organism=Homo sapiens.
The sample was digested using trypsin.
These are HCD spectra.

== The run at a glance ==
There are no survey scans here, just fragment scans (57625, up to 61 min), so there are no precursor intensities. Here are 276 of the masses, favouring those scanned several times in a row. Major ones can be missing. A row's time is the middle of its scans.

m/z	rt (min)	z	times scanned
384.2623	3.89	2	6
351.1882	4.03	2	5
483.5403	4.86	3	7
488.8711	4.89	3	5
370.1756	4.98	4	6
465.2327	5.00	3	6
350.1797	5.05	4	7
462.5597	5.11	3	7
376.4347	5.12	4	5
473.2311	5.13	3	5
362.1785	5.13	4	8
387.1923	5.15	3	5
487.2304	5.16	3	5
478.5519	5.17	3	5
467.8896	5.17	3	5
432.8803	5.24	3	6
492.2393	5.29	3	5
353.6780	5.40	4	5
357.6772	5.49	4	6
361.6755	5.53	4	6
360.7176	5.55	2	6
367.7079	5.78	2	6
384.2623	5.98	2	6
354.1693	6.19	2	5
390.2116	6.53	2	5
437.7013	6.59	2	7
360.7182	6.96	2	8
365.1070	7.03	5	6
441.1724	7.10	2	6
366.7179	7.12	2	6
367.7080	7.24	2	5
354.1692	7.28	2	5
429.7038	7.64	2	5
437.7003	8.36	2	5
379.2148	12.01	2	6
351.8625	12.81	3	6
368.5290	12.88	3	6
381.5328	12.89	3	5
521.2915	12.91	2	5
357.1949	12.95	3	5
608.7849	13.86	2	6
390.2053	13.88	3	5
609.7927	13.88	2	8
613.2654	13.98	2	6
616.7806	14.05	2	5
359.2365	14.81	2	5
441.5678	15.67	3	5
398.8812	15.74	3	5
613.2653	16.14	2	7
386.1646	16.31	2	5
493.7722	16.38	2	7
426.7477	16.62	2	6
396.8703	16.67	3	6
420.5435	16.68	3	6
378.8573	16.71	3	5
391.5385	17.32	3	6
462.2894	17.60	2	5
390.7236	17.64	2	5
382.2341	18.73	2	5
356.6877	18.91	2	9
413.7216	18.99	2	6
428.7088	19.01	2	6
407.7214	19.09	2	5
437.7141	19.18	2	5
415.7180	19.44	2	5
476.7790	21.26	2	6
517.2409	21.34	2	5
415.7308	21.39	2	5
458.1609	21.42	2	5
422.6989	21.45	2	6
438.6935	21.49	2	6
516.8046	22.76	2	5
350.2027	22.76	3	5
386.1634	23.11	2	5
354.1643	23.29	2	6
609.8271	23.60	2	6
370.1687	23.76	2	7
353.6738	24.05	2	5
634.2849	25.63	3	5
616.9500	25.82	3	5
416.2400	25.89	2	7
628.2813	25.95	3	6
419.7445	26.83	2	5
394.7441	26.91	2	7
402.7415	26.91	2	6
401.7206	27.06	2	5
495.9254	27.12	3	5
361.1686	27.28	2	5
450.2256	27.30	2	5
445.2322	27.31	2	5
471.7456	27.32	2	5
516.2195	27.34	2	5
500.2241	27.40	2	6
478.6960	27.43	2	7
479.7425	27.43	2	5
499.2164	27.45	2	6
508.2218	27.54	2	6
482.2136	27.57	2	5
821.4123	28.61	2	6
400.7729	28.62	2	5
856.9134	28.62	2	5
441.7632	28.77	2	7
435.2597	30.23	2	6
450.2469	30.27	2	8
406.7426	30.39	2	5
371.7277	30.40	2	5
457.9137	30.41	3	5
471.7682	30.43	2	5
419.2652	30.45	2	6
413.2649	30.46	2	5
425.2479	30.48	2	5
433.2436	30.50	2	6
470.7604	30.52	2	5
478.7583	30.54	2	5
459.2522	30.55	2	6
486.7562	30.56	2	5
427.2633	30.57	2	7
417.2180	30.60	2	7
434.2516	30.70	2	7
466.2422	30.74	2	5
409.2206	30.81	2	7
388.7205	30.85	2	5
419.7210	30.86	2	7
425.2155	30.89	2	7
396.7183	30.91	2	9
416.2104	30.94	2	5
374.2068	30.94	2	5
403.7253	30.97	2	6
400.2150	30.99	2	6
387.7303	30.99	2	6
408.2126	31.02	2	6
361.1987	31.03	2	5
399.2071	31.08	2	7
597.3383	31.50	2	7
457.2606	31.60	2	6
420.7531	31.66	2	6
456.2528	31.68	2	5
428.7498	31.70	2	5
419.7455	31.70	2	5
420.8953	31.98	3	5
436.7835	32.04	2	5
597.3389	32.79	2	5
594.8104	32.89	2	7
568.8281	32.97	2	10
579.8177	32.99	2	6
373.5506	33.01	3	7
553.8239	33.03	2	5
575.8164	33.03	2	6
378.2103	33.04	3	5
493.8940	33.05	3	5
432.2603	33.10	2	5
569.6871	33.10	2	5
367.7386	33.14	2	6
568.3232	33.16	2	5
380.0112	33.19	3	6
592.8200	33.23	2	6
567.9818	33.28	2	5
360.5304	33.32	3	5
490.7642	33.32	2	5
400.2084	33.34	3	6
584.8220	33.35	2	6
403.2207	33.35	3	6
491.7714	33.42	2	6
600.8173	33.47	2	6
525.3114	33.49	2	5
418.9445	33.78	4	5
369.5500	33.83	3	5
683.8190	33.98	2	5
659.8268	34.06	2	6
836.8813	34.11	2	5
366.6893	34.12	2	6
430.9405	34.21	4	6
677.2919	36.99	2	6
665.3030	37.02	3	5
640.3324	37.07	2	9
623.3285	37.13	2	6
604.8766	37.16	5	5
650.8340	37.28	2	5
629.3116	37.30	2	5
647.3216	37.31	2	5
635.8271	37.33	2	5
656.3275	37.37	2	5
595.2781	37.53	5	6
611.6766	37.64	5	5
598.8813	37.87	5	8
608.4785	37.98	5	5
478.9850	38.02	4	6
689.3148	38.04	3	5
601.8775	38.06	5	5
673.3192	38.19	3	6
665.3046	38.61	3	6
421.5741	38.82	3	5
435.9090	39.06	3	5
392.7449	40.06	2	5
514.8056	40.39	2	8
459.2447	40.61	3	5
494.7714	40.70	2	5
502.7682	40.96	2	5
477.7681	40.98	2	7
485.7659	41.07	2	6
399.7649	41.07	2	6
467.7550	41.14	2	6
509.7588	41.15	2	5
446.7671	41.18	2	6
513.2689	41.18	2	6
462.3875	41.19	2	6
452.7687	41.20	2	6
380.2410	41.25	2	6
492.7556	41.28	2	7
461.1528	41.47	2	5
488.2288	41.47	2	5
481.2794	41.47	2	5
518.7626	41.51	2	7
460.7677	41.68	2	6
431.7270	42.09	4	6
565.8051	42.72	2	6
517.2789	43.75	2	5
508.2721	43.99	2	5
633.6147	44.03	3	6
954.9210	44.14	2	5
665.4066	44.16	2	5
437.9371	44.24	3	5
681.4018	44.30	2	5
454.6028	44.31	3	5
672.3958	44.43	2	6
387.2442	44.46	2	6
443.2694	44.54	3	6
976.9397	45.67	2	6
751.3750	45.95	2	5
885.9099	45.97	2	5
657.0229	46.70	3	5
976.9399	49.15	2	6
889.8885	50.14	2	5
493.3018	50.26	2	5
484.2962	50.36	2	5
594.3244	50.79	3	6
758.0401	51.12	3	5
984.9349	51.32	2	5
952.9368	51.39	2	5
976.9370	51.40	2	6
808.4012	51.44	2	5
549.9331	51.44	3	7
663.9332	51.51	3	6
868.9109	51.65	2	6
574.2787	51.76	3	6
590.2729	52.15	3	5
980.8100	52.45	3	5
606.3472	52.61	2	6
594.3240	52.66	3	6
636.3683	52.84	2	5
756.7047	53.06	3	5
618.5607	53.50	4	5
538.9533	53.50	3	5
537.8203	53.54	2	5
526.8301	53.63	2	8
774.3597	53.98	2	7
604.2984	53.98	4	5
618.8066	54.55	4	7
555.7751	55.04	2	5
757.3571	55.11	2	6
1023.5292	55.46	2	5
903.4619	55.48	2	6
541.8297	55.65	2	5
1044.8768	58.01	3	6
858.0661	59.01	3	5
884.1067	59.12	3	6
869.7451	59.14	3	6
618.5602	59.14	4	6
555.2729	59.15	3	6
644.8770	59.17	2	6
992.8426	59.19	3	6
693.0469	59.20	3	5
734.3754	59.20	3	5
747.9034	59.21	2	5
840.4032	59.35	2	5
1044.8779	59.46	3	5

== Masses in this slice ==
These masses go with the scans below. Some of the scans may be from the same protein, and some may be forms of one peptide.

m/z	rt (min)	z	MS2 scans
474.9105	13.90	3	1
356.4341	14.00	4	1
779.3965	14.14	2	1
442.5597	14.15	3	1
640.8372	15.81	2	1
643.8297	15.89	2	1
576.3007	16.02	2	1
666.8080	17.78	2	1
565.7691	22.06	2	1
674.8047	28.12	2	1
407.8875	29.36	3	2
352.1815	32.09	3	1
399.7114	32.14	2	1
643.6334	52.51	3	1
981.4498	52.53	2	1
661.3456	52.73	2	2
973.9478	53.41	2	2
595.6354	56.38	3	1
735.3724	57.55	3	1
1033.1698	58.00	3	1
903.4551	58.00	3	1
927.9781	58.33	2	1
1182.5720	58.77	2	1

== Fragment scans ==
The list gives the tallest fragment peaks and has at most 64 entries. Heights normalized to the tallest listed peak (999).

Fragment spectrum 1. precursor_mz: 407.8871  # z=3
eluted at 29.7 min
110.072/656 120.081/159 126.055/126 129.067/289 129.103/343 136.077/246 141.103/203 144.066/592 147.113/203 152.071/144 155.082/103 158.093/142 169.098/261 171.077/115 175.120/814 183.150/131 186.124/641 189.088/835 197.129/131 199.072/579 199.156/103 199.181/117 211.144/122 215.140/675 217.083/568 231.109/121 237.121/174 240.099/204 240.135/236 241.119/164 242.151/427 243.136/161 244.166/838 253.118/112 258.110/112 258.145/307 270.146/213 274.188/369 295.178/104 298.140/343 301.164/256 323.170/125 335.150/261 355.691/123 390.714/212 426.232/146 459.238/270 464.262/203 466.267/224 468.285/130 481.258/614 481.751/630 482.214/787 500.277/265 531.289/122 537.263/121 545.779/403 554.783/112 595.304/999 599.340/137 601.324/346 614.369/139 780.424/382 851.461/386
Plausible peptides: {"LEQAK(cam)LFC(cam)R": "fairly confident"}
Protein: Stimulator of interferon genes protein (STING1, Q86WV6)
Peak assignments:
y1	175.12
y2	335.15
y3	482.21
y4	595.30
y5	780.42
y5^2+	390.71
y6	851.46
y6^2+	426.23
y8^2+	554.78
b2	243.14
y1-17	158.09
y7-17^2+	481.75
y8-18^2+	545.78
a2	215.14
immonium F	120.08

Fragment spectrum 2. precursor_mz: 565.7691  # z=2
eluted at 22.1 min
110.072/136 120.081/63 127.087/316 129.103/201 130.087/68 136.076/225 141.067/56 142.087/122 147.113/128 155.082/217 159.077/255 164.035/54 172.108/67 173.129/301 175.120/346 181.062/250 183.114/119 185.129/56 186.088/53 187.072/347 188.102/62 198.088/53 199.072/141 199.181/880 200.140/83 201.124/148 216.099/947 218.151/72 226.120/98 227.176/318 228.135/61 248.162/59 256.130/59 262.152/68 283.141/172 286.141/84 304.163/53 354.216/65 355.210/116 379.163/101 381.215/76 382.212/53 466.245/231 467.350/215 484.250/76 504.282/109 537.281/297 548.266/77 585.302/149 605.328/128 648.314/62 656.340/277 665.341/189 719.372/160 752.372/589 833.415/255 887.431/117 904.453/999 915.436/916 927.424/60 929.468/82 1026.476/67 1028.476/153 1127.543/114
Plausible peptides: {"SQYSQAGFSR": "confident"}
Protein: Stimulator of interferon genes protein (STING1, Q86WV6)
Peak assignments:
y1	175.12
y2	262.15
y4	466.25
y5	537.28
y6	665.34
y7	752.37
y8	915.44
b2	216.10
b3	379.16
y6-17	648.31
y9-17	1026.48
b2-18	198.09
b2-17	199.07
a2	188.10
immonium F	120.08
immonium Y	136.08

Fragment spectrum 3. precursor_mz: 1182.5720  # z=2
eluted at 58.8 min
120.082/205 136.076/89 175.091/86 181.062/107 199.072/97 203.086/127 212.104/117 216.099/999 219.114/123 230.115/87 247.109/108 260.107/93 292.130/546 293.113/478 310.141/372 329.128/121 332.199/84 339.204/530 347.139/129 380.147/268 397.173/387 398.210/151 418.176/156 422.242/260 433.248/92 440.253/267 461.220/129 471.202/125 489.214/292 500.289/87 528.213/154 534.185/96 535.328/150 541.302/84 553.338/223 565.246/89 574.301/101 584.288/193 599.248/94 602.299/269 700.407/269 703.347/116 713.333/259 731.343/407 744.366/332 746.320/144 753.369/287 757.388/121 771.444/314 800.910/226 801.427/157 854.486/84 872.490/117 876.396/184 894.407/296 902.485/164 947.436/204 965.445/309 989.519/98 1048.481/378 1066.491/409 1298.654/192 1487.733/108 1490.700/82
Plausible peptides: {"AGTC(cam)VLEYATPLQTLFAMSQY": "confident"}
Protein: Stimulator of interferon genes protein (STING1, Q86WV6)
Peak assignments:
y2	310.14
y3	397.17
y4	528.21
y5	599.25
y6	746.32
y11	1298.65
b3	230.12
b5	489.21
b6	602.30
b7	731.34
b8	894.41
b9	965.45
b10	1066.49
y2-18	292.13
y2-17	293.11
y3-17	380.15
b3-18	212.10
b5-18	471.20
b6-18	584.29
b7-18	713.33
b8-18	876.40
b9-18	947.44
b10-18	1048.48
b14-18	1487.73
a5	461.22
a6	574.30
a7	703.35
AM-28 internal	175.09
AM internal	203.09
SQ internal	216.10
FA internal	219.11
C(cam)V internal	260.11
MSQ-18 internal	329.13
LFA internal	332.20
PLQ internal	339.20
MSQ internal	347.14
GTC(cam)V internal	418.18
TLFA internal	433.25
TPLQ internal	440.25
PLQTL internal	553.34
PLQTLF internal	700.41
immonium F	120.08
immonium Y	136.08

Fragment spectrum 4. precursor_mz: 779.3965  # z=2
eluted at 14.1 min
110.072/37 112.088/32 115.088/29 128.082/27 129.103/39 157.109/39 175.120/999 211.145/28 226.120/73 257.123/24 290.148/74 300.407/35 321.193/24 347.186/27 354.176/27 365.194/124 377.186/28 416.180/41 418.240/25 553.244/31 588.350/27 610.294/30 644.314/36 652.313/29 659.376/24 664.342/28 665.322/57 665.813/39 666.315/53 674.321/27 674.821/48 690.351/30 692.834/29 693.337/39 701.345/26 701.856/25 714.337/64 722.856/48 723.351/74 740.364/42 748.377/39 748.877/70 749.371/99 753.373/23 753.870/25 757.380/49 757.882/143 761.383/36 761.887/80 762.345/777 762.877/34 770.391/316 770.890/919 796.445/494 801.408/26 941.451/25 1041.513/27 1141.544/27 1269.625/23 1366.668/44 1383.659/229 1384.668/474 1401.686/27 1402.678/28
Plausible peptides: {"LPQQTGDHAGIKDR + a sodium ion in place of a proton (+21.982 Da) (site open)": "fairly confident"}
Protein: Stimulator of interferon genes protein (STING1, Q86WV6)
Peak assignments:
y1	175.12
y2	290.15
y3	418.24
y5	588.35
y6	659.38
y7	796.45
y11^2+	610.29
y12^2+	674.32
y13^2+	722.86
b2	211.15
b7	762.35
b13	1383.66
y1-18	157.11
y12-18^2+	665.32
y12-17^2+	665.81
y13-17^2+	714.34
b3-18	321.19
parent-18^2+	770.39
parent-17^2+	770.89
PQ internal	226.12
QQ internal	257.12
PQQ internal	354.18
immonium H	110.07
immonium R-17	112.09
y12-17^2+ 13C	666.32
y13^2+ 13C	723.35

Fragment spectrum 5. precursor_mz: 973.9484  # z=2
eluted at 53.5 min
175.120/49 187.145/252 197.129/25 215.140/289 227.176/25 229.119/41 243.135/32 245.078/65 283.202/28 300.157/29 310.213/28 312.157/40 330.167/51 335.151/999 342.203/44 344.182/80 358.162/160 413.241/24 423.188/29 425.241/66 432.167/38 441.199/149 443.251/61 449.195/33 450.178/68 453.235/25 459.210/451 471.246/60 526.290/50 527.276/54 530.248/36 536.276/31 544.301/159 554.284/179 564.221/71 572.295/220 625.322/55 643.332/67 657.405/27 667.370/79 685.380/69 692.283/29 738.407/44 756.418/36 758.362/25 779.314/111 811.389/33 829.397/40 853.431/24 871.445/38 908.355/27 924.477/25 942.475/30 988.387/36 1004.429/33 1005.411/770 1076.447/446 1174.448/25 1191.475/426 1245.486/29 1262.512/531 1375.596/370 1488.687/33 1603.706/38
Plausible peptides: {"TLEDILADAPESQNN(deam)C(cam)R": "fairly confident", "TLEDILADAPESQN(deam)NC(cam)R": "doubtful"}
The doubt is over which residue is modified.
Protein: Stimulator of interferon genes protein (STING1, Q86WV6)
Peak assignments (best match):
y1	175.12
y2	335.15
y3	450.18
y4	564.22
y5	692.28
y6	779.31
y7	908.36
y8	1005.41
y9	1076.45
y10	1191.48
y11	1262.51
y12	1375.60
y13	1488.69
y14	1603.71
b2	215.14
b3	344.18
b4	459.21
b5	572.30
b6	685.38
b7	756.42
b8	871.45
b9	942.48
y3-18	432.17
y8-17	988.39
y10-17	1174.45
y11-17	1245.49
b2-18	197.13
b4-18	441.20
b5-18	554.28
b6-18	667.37
b7-18	738.41
b8-18	853.43
b9-18	924.48
a2	187.15
a5	544.30
IL internal	227.18
DI internal	229.12
LE internal	243.14
ED internal	245.08
LAD internal	300.16
DIL internal	342.20
LED internal	358.16
DILA internal	413.24
LEDI internal	471.25

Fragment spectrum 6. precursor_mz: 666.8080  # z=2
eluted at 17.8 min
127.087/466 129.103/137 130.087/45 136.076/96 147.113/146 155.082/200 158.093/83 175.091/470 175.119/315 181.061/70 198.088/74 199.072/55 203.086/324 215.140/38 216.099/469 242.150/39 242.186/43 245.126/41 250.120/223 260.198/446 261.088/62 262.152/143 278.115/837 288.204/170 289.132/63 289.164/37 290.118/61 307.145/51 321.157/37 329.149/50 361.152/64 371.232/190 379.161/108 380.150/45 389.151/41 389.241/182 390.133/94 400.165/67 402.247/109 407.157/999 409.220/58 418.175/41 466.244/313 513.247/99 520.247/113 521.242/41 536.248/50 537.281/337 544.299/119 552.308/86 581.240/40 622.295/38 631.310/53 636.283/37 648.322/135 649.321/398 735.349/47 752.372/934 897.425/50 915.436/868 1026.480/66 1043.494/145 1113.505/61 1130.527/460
Against scan 2, this peptide measures about 202.08 Da heavier. The peaks in common include scan 2's y1, y2, y4, y5, y7 and y8. Shifted by that mass: scan 2's b2 to 418.18 (b4 here), b3 to 581.24 (b5 here).
Plausible peptides: {"AMSQYSQAGFSR": "confident"}
Protein: Stimulator of interferon genes protein (STING1, Q86WV6)
Peak assignments:
y1	175.12
y2	262.15
y3	409.22
y4	466.24
y5	537.28
y7	752.37
y8	915.44
y9	1043.49
y10	1130.53
b2	203.09
b3	290.12
b4	418.18
b5	581.24
y1-17	158.09
y2-17	245.13
y7-17	735.35
y8-18	897.43
y9-18^2+	513.25
y10-17	1113.51
b4-18	400.17
a2	175.09
SQ-18 internal	198.09
SQ internal	216.10
SQY-18 internal	361.15
SQY internal	379.16
immonium Y	136.08

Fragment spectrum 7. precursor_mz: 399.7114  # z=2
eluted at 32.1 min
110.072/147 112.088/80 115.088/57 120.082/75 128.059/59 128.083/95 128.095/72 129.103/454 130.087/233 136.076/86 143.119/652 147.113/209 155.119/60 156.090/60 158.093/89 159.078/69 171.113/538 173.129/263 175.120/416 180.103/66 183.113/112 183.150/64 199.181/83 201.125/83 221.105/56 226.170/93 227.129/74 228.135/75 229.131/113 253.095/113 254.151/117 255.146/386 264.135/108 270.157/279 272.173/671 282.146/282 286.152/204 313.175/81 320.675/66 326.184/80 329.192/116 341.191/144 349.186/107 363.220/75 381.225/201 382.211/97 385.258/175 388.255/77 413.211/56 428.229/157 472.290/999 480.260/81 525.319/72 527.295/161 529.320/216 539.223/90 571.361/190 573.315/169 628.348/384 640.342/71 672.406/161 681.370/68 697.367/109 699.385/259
Plausible peptides: {"TGDHAGIK": "fairly confident"}
Protein: Stimulator of interferon genes protein (STING1, Q86WV6)
Peak assignments:
y1	147.11
y4	388.26
y5	525.32
y6	640.34
y6^2+	320.68
y7	697.37
y7^2+	349.19
b2	159.08
b6	539.22
y1-18	129.10
y1-17	130.09
immonium H	110.07

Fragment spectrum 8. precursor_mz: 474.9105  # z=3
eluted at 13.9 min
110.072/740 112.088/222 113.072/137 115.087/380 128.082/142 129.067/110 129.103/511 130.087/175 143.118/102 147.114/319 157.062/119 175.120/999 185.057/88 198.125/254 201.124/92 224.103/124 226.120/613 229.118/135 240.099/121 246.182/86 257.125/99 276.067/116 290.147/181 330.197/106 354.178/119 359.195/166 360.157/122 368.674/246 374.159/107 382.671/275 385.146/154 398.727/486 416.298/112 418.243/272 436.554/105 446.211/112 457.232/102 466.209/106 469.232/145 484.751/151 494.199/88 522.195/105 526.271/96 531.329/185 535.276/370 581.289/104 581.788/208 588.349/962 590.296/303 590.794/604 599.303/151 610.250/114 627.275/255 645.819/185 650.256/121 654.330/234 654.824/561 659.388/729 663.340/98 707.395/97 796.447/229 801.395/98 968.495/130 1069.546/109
Against scan 4, the neutral mass is about 135.07 Da lighter. Shared peaks include that scan's y1, y2, y3, y5, y6 and y7. Moved by the same mass: scan 4's b7 to 627.28 (b6 here).
Plausible peptides: {"PQQTGDHAGIKDR": "confident"}
Protein: Stimulator of interferon genes protein (STING1, Q86WV6)
Peak assignments:
y1	175.12
y2	290.15
y3	418.24
y4	531.33
y5	588.35
y6	659.39
y6^2+	330.20
y7	796.45
y7^2+	398.73
y9	968.50
y9^2+	484.75
y10	1069.55
y10^2+	535.28
y11^2+	599.30
y12^2+	663.34
b2	226.12
b3	354.18
b6	627.28
b7^2+	382.67
y10-18^2+	526.27
y11-18^2+	590.30
y11-17^2+	590.79
y12-18^2+	654.33
y12-17^2+	654.82
b6-17	610.25
b7-17^2+	374.16
a2	198.13
parent-17^3+	469.23
AG internal	129.07
QQ internal	257.13
immonium H	110.07
immonium R-17	112.09

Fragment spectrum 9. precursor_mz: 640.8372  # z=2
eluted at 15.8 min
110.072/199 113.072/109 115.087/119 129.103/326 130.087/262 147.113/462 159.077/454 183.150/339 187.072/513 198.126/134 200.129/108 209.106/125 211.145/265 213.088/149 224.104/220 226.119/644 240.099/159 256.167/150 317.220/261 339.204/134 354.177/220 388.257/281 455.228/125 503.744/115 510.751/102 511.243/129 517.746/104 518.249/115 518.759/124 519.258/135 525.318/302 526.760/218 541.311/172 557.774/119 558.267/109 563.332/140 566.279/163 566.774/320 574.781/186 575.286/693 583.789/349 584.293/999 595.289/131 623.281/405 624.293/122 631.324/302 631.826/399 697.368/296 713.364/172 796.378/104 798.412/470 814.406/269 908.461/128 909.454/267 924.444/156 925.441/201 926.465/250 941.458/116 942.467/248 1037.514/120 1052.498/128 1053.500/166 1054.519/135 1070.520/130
Plausible peptides: {"LPQQTGDH(ox)AGIK": "leaning"}
Protein: Stimulator of interferon genes protein (STING1, Q86WV6), if the peptide is right
Peak assignments:
y1	147.11
y3	317.22
y4	388.26
y5	541.31
y7	713.36
y8	814.41
y9	942.47
y10	1070.52
y11^2+	584.29
b2	211.15
b3	339.20
b10^2+	511.24
y1-18	129.10
y1-17	130.09
y9-17	925.44
y10-17	1053.50
y10-18^2+	526.76
y11-18^2+	575.29
a2	183.15
parent-18^2+	631.83
TG internal	159.08
PQ-28 internal	198.13
PQ internal	226.12
PQQ internal	354.18
PQQT internal	455.23
immonium H	110.07

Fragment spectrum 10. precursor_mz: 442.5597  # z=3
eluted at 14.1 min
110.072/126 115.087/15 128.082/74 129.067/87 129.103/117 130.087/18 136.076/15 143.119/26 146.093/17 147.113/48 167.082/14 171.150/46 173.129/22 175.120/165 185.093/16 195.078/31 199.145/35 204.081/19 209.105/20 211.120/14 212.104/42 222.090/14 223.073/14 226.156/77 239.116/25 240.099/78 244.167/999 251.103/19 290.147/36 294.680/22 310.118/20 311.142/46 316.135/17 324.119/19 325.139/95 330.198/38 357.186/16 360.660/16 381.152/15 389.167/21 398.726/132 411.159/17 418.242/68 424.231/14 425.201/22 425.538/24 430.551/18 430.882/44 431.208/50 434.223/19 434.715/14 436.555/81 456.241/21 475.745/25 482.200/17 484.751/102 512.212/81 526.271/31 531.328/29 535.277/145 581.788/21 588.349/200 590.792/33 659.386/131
Compared with scan 8, this peptide measures about 97.05 Da lighter. The peaks in common include scan 8's y3, y4, y5, y6, y6^2+, y7^2+, y9^2+ and y10^2+.
Plausible peptides: {"QQTGDHAGIKDR": "confident"}
Protein: Stimulator of interferon genes protein (STING1, Q86WV6)
Peak assignments:
y1	175.12
y2	290.15
y3	418.24
y4	531.33
y5	588.35
y5^2+	294.68
y6	659.39
y6^2+	330.20
y7^2+	398.73
y8^2+	456.24
y9^2+	484.75
y10^2+	535.28
y10^3+	357.19
y9-18^2+	475.75
y10-18^2+	526.27
y11-17^2+	590.79
b2-18	239.12
b2-17	240.10
b5-18	512.21
b6-18^2+	325.14
b7-18^2+	360.66
b8-18^2+	389.17
parent-18^3+	436.56
AG internal	129.07
HA internal	209.11
GDH internal	310.12
GDHA internal	381.15
immonium H	110.07

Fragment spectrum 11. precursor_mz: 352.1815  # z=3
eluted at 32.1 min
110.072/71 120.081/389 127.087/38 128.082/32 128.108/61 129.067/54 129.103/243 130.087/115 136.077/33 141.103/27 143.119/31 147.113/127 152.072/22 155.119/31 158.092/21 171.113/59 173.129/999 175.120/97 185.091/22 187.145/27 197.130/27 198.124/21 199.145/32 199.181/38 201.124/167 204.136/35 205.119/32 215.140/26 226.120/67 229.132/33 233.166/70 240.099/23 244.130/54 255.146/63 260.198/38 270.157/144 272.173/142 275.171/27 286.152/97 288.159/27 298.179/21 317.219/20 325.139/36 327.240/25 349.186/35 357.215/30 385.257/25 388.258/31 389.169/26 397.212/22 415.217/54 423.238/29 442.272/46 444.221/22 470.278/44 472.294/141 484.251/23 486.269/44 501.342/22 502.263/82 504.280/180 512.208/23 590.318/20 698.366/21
Against scan 7, the neutral mass is about 256.11 Da heavier. Recurring here: scan 7's y1, y4 and y7^2+.
Plausible peptides: {"QQTGDHAGIK": "leaning"}
Protein: Stimulator of interferon genes protein (STING1, Q86WV6), if the peptide is right
Peak assignments:
y1	147.11
y2	260.20
y3	317.22
y4	388.26
y7^2+	349.19
y1-18	129.10
y1-17	130.09
b2-17	240.10
b5-18	512.21
b6-18^2+	325.14
b8-18^2+	389.17
a2	229.13
immonium H	110.07

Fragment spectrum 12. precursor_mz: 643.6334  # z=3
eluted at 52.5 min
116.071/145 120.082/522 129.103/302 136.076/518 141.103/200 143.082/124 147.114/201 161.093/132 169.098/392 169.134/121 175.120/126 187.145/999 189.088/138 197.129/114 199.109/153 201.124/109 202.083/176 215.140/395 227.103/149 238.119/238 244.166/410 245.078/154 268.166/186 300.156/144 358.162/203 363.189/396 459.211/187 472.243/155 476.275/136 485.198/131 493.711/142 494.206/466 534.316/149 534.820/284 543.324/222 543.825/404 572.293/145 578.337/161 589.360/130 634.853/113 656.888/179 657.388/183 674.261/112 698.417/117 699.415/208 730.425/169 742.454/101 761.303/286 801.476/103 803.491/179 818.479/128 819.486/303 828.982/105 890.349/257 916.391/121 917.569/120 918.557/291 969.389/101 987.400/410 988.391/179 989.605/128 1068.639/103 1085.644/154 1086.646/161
Plausible peptides: {"TLEDILADAPESQN(-nh3)NC(cam)R": "doubtful", "TLEDILADAPESQNN(-nh3)C(cam)R": "doubtful", "TLEDILADAPESQ(-nh3)NNC(cam)R": "doubtful"}
The doubt is over which residue is modified.
Protein: Stimulator of interferon genes protein (STING1, Q86WV6), if the peptide is right
Peak assignments (best match):
y1	175.12
y6	761.30
y7	890.35
y8	987.40
y8^2+	494.21
b2	215.14
b4	459.21
b5	572.29
y8-18	969.39
y8-18^2+	485.20
b2-18	197.13
a2	187.15
LAD internal	300.16
LED internal	358.16

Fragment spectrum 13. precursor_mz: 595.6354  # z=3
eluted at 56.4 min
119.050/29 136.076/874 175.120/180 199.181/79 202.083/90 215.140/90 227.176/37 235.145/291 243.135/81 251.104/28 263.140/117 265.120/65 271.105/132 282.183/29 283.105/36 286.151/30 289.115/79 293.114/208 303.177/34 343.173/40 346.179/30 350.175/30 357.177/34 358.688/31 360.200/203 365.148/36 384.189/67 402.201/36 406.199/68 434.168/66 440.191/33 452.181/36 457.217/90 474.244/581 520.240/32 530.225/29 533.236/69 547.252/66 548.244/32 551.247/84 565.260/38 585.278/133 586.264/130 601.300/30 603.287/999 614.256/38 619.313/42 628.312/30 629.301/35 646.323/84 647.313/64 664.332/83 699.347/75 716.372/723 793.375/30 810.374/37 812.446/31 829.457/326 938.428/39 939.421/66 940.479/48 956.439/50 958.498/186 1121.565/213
Plausible peptides: {"VYSNSIYELLENGQR": "confident"}
Protein: Stimulator of interferon genes protein (STING1, Q86WV6)
Peak assignments:
y1	175.12
y2	303.18
y3	360.20
y4	474.24
y5	603.29
y6	716.37
y6^2+	358.69
y7	829.46
y8	958.50
y9	1121.57
b2	263.14
b3	350.18
b5	551.25
b6	664.33
b8	956.44
y2-17	286.15
y3-17	343.17
y4-17	457.22
y5-18	585.28
y5-17	586.26
y6-17	699.35
b5-18	533.24
b6-18	646.32
b7-17	810.37
b8-18	938.43
b8-17	939.42
a2	235.15
LL-28 internal	199.18
SN internal	202.08
EL-28 internal	215.14
LL internal	227.18
EL internal	243.14
YS internal	251.10
YE-28 internal	265.12
SNS-18 internal	271.11
SNS internal	289.12
YE internal	293.11
LEN internal	357.18
YSN internal	365.15
SNSI internal	402.20
IYE internal	406.20
YSNS internal	452.18
immonium Y	136.08

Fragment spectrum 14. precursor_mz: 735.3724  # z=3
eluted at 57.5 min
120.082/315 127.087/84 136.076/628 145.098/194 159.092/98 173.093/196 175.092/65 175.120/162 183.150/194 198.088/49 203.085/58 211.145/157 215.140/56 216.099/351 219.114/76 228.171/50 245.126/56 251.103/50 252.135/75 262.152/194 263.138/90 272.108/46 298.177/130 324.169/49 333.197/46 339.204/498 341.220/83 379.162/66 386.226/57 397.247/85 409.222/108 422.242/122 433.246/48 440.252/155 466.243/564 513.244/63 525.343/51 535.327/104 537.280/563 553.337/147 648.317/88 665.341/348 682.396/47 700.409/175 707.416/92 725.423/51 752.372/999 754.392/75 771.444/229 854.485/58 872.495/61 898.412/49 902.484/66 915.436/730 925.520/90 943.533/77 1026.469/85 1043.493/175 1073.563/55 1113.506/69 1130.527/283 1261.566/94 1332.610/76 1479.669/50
Relative to scan 6, this peptide measures about 871.49 Da heavier. Recurring here: that scan's y2, y3, y4, y5, y7, y8, y9 and y10.
Plausible peptides: {"ATPLQTLFAMSQYSQAGFSR": "confident"}
Protein: Stimulator of interferon genes protein (STING1, Q86WV6)
Peak assignments:
y1	175.12
y2	262.15
y3	409.22
y4	466.24
y5	537.28
y6	665.34
y7	752.37
y8	915.44
y9	1043.49
y10	1130.53
y11	1261.57
y12	1332.61
y13	1479.67
b2	173.09
b7	725.42
b8	872.50
b9	943.53
y2-17	245.13
y6-17	648.32
y6-18^2+	324.17
y8-17	898.41
y9-17	1026.47
y9-18^2+	513.24
y10-17	1113.51
b3-18	252.14
b7-18	707.42
b8-18	854.49
b9-18	925.52
a2	145.10
AM-28 internal	175.09
PL-28 internal	183.15
SQ-18 internal	198.09
AM internal	203.09
PL internal	211.15
TL internal	215.14
SQ internal	216.10
FA internal	219.11
YS internal	251.10
PLQ internal	339.20
SQY internal	379.16
TLFA internal	433.25
TPLQ internal	440.25
PLQTL internal	553.34
PLQTLF internal	700.41
immonium F	120.08
immonium Y	136.08

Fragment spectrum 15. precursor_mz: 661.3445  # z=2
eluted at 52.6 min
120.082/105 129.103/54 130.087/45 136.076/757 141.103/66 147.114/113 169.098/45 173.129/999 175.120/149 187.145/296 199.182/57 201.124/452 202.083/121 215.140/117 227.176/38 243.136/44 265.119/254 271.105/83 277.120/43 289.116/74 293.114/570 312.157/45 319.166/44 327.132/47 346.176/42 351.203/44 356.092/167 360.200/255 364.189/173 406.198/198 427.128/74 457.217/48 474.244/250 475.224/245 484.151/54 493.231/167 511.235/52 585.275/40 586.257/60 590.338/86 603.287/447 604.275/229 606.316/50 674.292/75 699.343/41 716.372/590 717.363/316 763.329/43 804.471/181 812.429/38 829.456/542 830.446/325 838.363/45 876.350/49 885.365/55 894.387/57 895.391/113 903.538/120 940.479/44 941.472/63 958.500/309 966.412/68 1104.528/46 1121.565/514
Compared with scan 13, the neutral mass is about 463.21 Da lighter. Recurring here: scan 13's y1, y3, y4, y5, y6, y7, y8 and y9. Moved by the same mass: scan 13's b6 to 201.12 (b2 here), b8 to 493.23 (b4 here).
Plausible peptides: {"SIYELLENGQR": "confident"}
Protein: Stimulator of interferon genes protein (STING1, Q86WV6)
Peak assignments:
y1	175.12
y3	360.20
y4	474.24
y5	603.29
y6	716.37
y7	829.46
y8	958.50
y9	1121.57
b2	201.12
b3	364.19
b4	493.23
b5	606.32
y4-17	457.22
y5-18	585.28
y5-17	586.26
y6-17	699.34
y7-17	812.43
y8-17	941.47
y9-17	1104.53
b3-18	346.18
b4-18	475.22
a2	173.13
LL-28 internal	199.18
EL-28 internal	215.14
LL internal	227.18
EL internal	243.14
YE-28 internal	265.12
YE internal	293.11
IYE internal	406.20
immonium Y	136.08

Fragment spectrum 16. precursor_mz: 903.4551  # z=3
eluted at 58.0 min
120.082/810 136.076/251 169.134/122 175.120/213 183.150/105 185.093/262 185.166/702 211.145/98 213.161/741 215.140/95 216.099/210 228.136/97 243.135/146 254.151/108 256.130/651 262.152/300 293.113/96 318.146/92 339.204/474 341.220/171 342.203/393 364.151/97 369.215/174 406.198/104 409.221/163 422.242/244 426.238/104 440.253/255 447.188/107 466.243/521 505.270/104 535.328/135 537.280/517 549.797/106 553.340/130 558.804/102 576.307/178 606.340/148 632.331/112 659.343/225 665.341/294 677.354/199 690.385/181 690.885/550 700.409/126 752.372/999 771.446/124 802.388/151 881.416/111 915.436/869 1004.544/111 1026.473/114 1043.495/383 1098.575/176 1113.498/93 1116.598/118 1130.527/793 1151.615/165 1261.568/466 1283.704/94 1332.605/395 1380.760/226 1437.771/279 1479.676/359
Relative to scan 14, the neutral mass is about 504.25 Da heavier. The peaks in common include scan 14's y6, y7, y8, y9, y10, y11, y12 and y13. Moved by the same mass: that scan's b2 to 677.35 (b6 here).
Plausible peptides: {"VLEYATPLQTLFAMSQYSQAGFSR": "confident"}
Protein: Stimulator of interferon genes protein (STING1, Q86WV6)
Peak assignments:
y1	175.12
y2	262.15
y3	409.22
y4	466.24
y5	537.28
y6	665.34
y7	752.37
y8	915.44
y9	1043.50
y10	1130.53
y11	1261.57
y12	1332.61
y13	1479.68
b2	213.16
b3	342.20
b4	505.27
b5	576.31
b6	677.35
b10	1116.60
y9-17	1026.47
y10-17	1113.50
b6-18	659.34
a2	185.17
PL-28 internal	183.15
PL internal	211.15
TL internal	215.14
SQ internal	216.10
LE internal	243.14
EY internal	293.11
PLQ internal	339.20
EYA internal	364.15
LEY internal	406.20
TPLQ internal	440.25
PLQTL internal	553.34
PLQTLF internal	700.41
immonium F	120.08
immonium Y	136.08

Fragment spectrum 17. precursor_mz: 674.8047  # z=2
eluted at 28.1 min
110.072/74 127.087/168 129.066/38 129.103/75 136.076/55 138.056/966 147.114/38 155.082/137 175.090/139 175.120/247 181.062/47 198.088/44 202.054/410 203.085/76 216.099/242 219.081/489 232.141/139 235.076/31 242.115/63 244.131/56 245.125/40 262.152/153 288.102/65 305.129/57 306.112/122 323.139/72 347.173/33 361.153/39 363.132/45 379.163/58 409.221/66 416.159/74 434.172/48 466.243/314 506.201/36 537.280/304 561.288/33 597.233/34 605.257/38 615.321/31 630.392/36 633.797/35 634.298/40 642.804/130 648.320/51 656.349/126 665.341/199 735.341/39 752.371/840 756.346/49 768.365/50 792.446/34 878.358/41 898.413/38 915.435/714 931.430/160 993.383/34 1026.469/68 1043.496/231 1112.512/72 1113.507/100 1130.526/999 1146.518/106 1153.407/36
Against scan 6, this peptide measures about 15.99 Da heavier. The peaks in common include that scan's y2, y3, y4, y5, y7, y8, y9 and y10. Shifted by that mass: that scan's b2 to 219.08, b3 to 306.11, b4 to 434.17, b5 to 597.23.
Plausible peptides: {"AM(ox)SQYSQAGFSR": "confident"}
Protein: Stimulator of interferon genes protein (STING1, Q86WV6)
Peak assignments:
y1	175.12
y2	262.15
y3	409.22
y4	466.24
y5	537.28
y6	665.34
y7	752.37
y8	915.44
y9	1043.50
y10	1130.53
b2	219.08
b3	306.11
b4	434.17
b5	597.23
y2-17	245.13
y7-17	735.34
y8-17	898.41
y9-17	1026.47
y10-18	1112.51
y10-17	1113.51
b2-64	155.08
b3-64	242.12
b3-18	288.10
b4-18	416.16
parent-64^2+	642.80
AG internal	129.07
SQ-18 internal	198.09
SQ internal	216.10
M(ox)S internal	235.08
SQY-18 internal	361.15
M(ox)SQ internal	363.13
SQY internal	379.16
immonium Y	136.08

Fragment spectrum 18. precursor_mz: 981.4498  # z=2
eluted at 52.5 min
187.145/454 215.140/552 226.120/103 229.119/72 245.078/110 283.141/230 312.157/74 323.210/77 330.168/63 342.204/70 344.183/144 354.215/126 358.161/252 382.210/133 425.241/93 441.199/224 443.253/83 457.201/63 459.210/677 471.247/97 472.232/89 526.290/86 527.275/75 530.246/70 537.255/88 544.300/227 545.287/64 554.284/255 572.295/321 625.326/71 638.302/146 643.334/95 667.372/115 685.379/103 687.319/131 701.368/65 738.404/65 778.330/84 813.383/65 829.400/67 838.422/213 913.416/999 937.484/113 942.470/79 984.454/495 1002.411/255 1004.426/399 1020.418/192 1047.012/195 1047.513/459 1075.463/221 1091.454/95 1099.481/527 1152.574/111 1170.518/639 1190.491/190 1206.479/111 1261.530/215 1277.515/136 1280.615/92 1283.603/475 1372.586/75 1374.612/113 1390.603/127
Against scan 5, the neutral mass is about 15.00 Da heavier. The peaks in common include that scan's b2, b3, b4, b5, b6 and b9. Shifted by that mass: that scan's y8 to 1020.42, y9 to 1091.45, y10 to 1206.48, y11 to 1277.52, y12 to 1390.60.
Plausible peptides: {"TLEDILADAP(ox)ESQNNC(cam)R": "leaning"}
Protein: Stimulator of interferon genes protein (STING1, Q86WV6), if the peptide is right
Peak assignments:
y6	778.33
y8	1020.42
y9	1091.45
y10	1206.48
y11	1277.52
y12	1390.60
b2	215.14
b3	344.18
b4	459.21
b5	572.30
b6	685.38
b9	942.47
y8-18	1002.41
y12-18	1372.59
b4-18	441.20
b5-18	554.28
b6-18	667.37
b7-18	738.40
a2	187.15
a5	544.30
DIL internal	342.20
LED internal	358.16
LEDI internal	471.25

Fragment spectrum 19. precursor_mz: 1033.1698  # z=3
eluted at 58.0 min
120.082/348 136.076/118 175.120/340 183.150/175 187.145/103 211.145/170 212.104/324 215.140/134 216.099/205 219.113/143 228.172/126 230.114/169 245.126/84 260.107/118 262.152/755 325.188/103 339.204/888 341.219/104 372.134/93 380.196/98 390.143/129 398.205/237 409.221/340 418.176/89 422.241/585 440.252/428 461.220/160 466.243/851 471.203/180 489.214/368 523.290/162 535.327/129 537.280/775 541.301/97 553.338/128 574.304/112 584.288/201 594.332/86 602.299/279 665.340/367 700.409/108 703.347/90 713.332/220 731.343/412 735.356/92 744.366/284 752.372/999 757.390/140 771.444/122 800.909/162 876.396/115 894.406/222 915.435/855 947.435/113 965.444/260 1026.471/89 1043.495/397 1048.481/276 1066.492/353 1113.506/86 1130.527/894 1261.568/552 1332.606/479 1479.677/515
Against scan 16, this peptide measures about 389.14 Da heavier. Recurring here: that scan's y6, y7, y8, y9, y10, y11, y12 and y13. Shifted by that mass: scan 16's b2 to 602.30 (b6 here), b3 to 731.34 (b7 here), b4 to 894.41 (b8 here), b5 to 965.44 (b9 here), b6 to 1066.49 (b10 here).
Plausible peptides: {"AGTC(cam)VLEYATPLQTLFAMSQYSQAGFSR": "confident"}
Protein: Stimulator of interferon genes protein (STING1, Q86WV6)
Peak assignments:
y1	175.12
y2	262.15
y3	409.22
y4	466.24
y5	537.28
y6	665.34
y7	752.37
y8	915.44
y9	1043.50
y10	1130.53
y11	1261.57
y12	1332.61
y13	1479.68
b3	230.11
b4	390.14
b5	489.21
b6	602.30
b7	731.34
b8	894.41
b9	965.44
b10	1066.49
y2-17	245.13
y9-17	1026.47
y10-17	1113.51
b3-18	212.10
b4-18	372.13
b5-18	471.20
b6-18	584.29
b7-18	713.33
b8-18	876.40
b9-18	947.44
b10-18	1048.48
a5	461.22
a6	574.30
a7	703.35
PL-28 internal	183.15
TL-28 internal	187.15
PL internal	211.15
TL internal	215.14
SQ internal	216.10
FA internal	219.11
C(cam)V internal	260.11
PLQ internal	339.20
GTC(cam)V internal	418.18
TPLQ internal	440.25
PLQTL internal	553.34
PLQTLF internal	700.41
immonium F	120.08
immonium Y	136.08

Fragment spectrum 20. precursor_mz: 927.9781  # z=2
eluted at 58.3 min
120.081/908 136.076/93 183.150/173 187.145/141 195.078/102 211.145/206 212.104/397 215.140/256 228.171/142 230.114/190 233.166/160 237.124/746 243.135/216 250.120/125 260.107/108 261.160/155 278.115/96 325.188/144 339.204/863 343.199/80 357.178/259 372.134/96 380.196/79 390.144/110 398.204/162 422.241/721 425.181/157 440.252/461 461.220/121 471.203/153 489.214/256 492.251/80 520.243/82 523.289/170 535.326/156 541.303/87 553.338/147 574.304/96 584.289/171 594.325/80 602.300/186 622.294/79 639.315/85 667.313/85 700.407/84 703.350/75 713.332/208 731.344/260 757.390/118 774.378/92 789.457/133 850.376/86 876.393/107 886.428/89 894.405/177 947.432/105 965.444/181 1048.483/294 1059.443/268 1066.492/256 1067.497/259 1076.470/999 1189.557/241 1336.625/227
Against scan 3, this peptide measures about 509.19 Da lighter. Recurring here: that scan's b3, b5, b6, b7, b8, b9 and b10. Moved by the same mass: that scan's y11 to 789.46 (y7 here).
Plausible peptides: {"AGTC(cam)VLEYATPLQTLFA": "confident"}
Protein: Stimulator of interferon genes protein (STING1, Q86WV6)
Peak assignments:
y2	237.12
y7	789.46
b3	230.11
b4	390.14
b5	489.21
b6	602.30
b7	731.34
b8	894.41
b9	965.44
b10	1066.49
b3-18	212.10
b4-18	372.13
b5-18	471.20
b6-18	584.29
b7-18	713.33
b8-18	876.39
b9-18	947.43
b10-18	1048.48
a5	461.22
a6	574.30
a7	703.35
LQT-18 internal	325.19
PLQ internal	339.20
LQT internal	343.20
TPLQ internal	440.25
PLQTL internal	553.34
PLQTLF internal	700.41
immonium F	120.08
immonium Y	136.08
b10 13C	1067.50

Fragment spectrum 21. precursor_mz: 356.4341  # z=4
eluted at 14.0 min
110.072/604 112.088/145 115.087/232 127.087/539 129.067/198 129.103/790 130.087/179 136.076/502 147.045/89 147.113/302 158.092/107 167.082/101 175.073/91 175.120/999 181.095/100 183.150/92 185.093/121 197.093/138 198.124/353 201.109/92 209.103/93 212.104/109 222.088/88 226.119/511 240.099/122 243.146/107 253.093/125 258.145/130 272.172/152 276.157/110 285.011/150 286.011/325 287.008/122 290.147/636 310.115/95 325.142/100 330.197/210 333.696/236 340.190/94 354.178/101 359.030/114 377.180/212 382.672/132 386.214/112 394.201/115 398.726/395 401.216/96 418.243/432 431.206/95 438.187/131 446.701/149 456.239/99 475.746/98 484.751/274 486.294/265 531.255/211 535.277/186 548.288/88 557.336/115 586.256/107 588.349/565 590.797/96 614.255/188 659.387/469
Same neutral mass as scan 8, at another charge and at about the same time. Shared peaks include scan 8's y2, y3, y5, y6, y6^2+, y7^2+, y9^2+ and y10^2+.
Plausible peptides: {"PQQTGDHAGIKDR": "confident"}
Protein: Stimulator of interferon genes protein (STING1, Q86WV6)
Peak assignments:
y1	175.12
y2	290.15
y3	418.24
y5	588.35
y6	659.39
y6^2+	330.20
y7^2+	398.73
y8^2+	456.24
y9^2+	484.75
y10^2+	535.28
b2	226.12
b3	354.18
b7^2+	382.67
b9^2+	446.70
y1-17	158.09
y3-17	401.22
y3-17^2+	201.11
y9-18^2+	475.75
y11-17^2+	590.80
b9-17^2+	438.19
a2	198.12
AG internal	129.07
HA internal	209.10
DH internal	253.09
GDH internal	310.12
immonium H	110.07
immonium R-17	112.09

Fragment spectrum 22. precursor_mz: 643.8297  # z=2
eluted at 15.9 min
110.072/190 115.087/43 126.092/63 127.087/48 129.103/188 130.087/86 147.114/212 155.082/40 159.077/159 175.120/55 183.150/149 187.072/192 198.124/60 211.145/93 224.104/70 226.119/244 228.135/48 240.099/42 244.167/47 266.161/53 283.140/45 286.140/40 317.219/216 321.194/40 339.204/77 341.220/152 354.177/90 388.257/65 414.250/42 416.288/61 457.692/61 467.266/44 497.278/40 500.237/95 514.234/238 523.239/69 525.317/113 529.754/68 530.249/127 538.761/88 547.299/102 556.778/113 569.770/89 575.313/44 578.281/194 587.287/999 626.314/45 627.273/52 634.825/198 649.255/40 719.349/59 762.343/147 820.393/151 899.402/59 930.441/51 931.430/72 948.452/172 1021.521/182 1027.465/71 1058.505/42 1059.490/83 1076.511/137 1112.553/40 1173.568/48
Against scan 4, the neutral mass is about 271.13 Da lighter. Shared peaks include scan 4's b2 and b7. Moved by the same mass, divided by the ion's charge: scan 4's y5 to 317.22 (y3 here), y7 to 525.32 (y5 here), y12^2+ to 538.76 (y10^2+ here), y13^2+ to 587.29 (y11^2+ here).
Plausible peptides: {"LPQQTGDHAGIK + a sodium ion in place of a proton (+21.982 Da) (site open)": "fairly confident"}
Protein: Stimulator of interferon genes protein (STING1, Q86WV6)
Peak assignments:
y1	147.11
y3	317.22
y4	388.26
y5	525.32
y7	719.35
y8	820.39
y9	948.45
y10	1076.51
y10^2+	538.76
y11	1173.57
y11^2+	587.29
b2	211.15
b3	339.20
b4	467.27
b7	762.34
b8	899.40
b10	1027.47
b10^2+	514.23
y1-18	129.10
y1-17	130.09
y9-18	930.44
y9-17	931.43
y10-18	1058.51
y10-17	1059.49
y10-18^2+	529.75
y10-17^2+	530.25
y11-18^2+	578.28
b3-18	321.19
a2	183.15
parent-18^2+	634.83
TG internal	159.08
PQ-28 internal	198.12
PQ internal	226.12
PQQ internal	354.18
PQQTGD(na) internal	649.26
immonium H	110.07

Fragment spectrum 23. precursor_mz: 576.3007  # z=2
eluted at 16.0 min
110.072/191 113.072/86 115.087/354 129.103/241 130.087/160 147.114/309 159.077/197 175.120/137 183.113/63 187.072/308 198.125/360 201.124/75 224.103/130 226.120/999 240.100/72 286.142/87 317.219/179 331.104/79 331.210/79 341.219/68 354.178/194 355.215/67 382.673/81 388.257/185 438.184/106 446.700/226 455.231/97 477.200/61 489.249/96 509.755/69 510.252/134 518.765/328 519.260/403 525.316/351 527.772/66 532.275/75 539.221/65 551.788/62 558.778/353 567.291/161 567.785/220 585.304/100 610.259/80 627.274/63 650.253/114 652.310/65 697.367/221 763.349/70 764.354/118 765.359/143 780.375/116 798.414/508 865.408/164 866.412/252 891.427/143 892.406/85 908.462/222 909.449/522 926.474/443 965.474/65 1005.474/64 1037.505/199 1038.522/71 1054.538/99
Relative to scan 21, the neutral mass is about 271.12 Da lighter. Recurring here: scan 21's b2, b3, b7^2+ and b9^2+. Shifted by that mass: that scan's y6 to 388.26 (y4 here).
Plausible peptides: {"PQQTGDHAGIK": "fairly confident"}
Protein: Stimulator of interferon genes protein (STING1, Q86WV6)
Peak assignments:
y1	147.11
y3	317.22
y4	388.26
y5	525.32
y7	697.37
y8	798.41
y9	926.47
y10	1054.54
y10^2+	527.77
b2	226.12
b3	354.18
b4	455.23
b6	627.27
b7^2+	382.67
b9	892.41
b9^2+	446.70
b10	1005.47
y1-18	129.10
y1-17	130.09
y9-18	908.46
y9-17	909.45
y10-17	1037.51
y10-18^2+	518.77
y10-17^2+	519.26
b9-17^2+	438.18
a2	198.13
parent-18^2+	567.29
parent-17^2+	567.79
TG internal	159.08
immonium H	110.07

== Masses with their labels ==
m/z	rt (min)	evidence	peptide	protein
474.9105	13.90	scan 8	PQQTGDHAGIKDR	STING1
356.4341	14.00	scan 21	PQQTGDHAGIKDR	STING1
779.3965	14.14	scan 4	LPQQTGDHAGIKDR + a sodium ion in place of a proton (+21.982 Da) (site open)	STING1
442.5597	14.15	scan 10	QQTGDHAGIKDR	STING1
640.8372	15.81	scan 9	LPQQTGDH(ox)AGIK (uncertain)	STING1, if the peptide is right
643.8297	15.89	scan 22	LPQQTGDHAGIK, carrying a sodium ion in place of a proton (+21.982 Da) at an undetermined site	STING1
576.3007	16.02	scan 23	PQQTGDHAGIK	STING1
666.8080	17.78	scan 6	AMSQYSQAGFSR	STING1
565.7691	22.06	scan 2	SQYSQAGFSR	STING1
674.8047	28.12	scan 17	AM(ox)SQYSQAGFSR	STING1
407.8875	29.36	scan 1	LEQAK(cam)LFC(cam)R	STING1
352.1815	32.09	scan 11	QQTGDHAGIK (uncertain)	STING1, if the peptide is right
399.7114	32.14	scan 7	TGDHAGIK	STING1
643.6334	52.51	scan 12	TLEDILADAPESQN(-nh3)NC(cam)R (only a guess)	STING1, if the peptide is right
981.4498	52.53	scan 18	TLEDILADAP(ox)ESQNNC(cam)R (uncertain)	STING1, if the peptide is right
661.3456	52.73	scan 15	SIYELLENGQR	STING1
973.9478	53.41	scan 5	TLEDILADAPESQNN(deam)C(cam)R (site uncertain)	STING1
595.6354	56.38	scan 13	VYSNSIYELLENGQR	STING1
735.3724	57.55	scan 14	ATPLQTLFAMSQYSQAGFSR	STING1
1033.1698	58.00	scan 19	AGTC(cam)VLEYATPLQTLFAMSQYSQAGFSR	STING1
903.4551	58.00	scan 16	VLEYATPLQTLFAMSQYSQAGFSR	STING1
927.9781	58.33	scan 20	AGTC(cam)VLEYATPLQTLFA	STING1
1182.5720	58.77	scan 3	AGTC(cam)VLEYATPLQTLFAMSQY	STING1

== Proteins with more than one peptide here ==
- Scans 1, 2, 3, 4, 5, 6, 7, 8, 10, 13, 14, 15, 16, 17, 19, 20, 21, 22 and 23: 17 peptides of Stimulator of interferon genes protein (STING1, Q86WV6). These scans cover residues 225-281 and 285-310 of its 379 residues. Scans 9, 11, 12 and 18 may belong here too.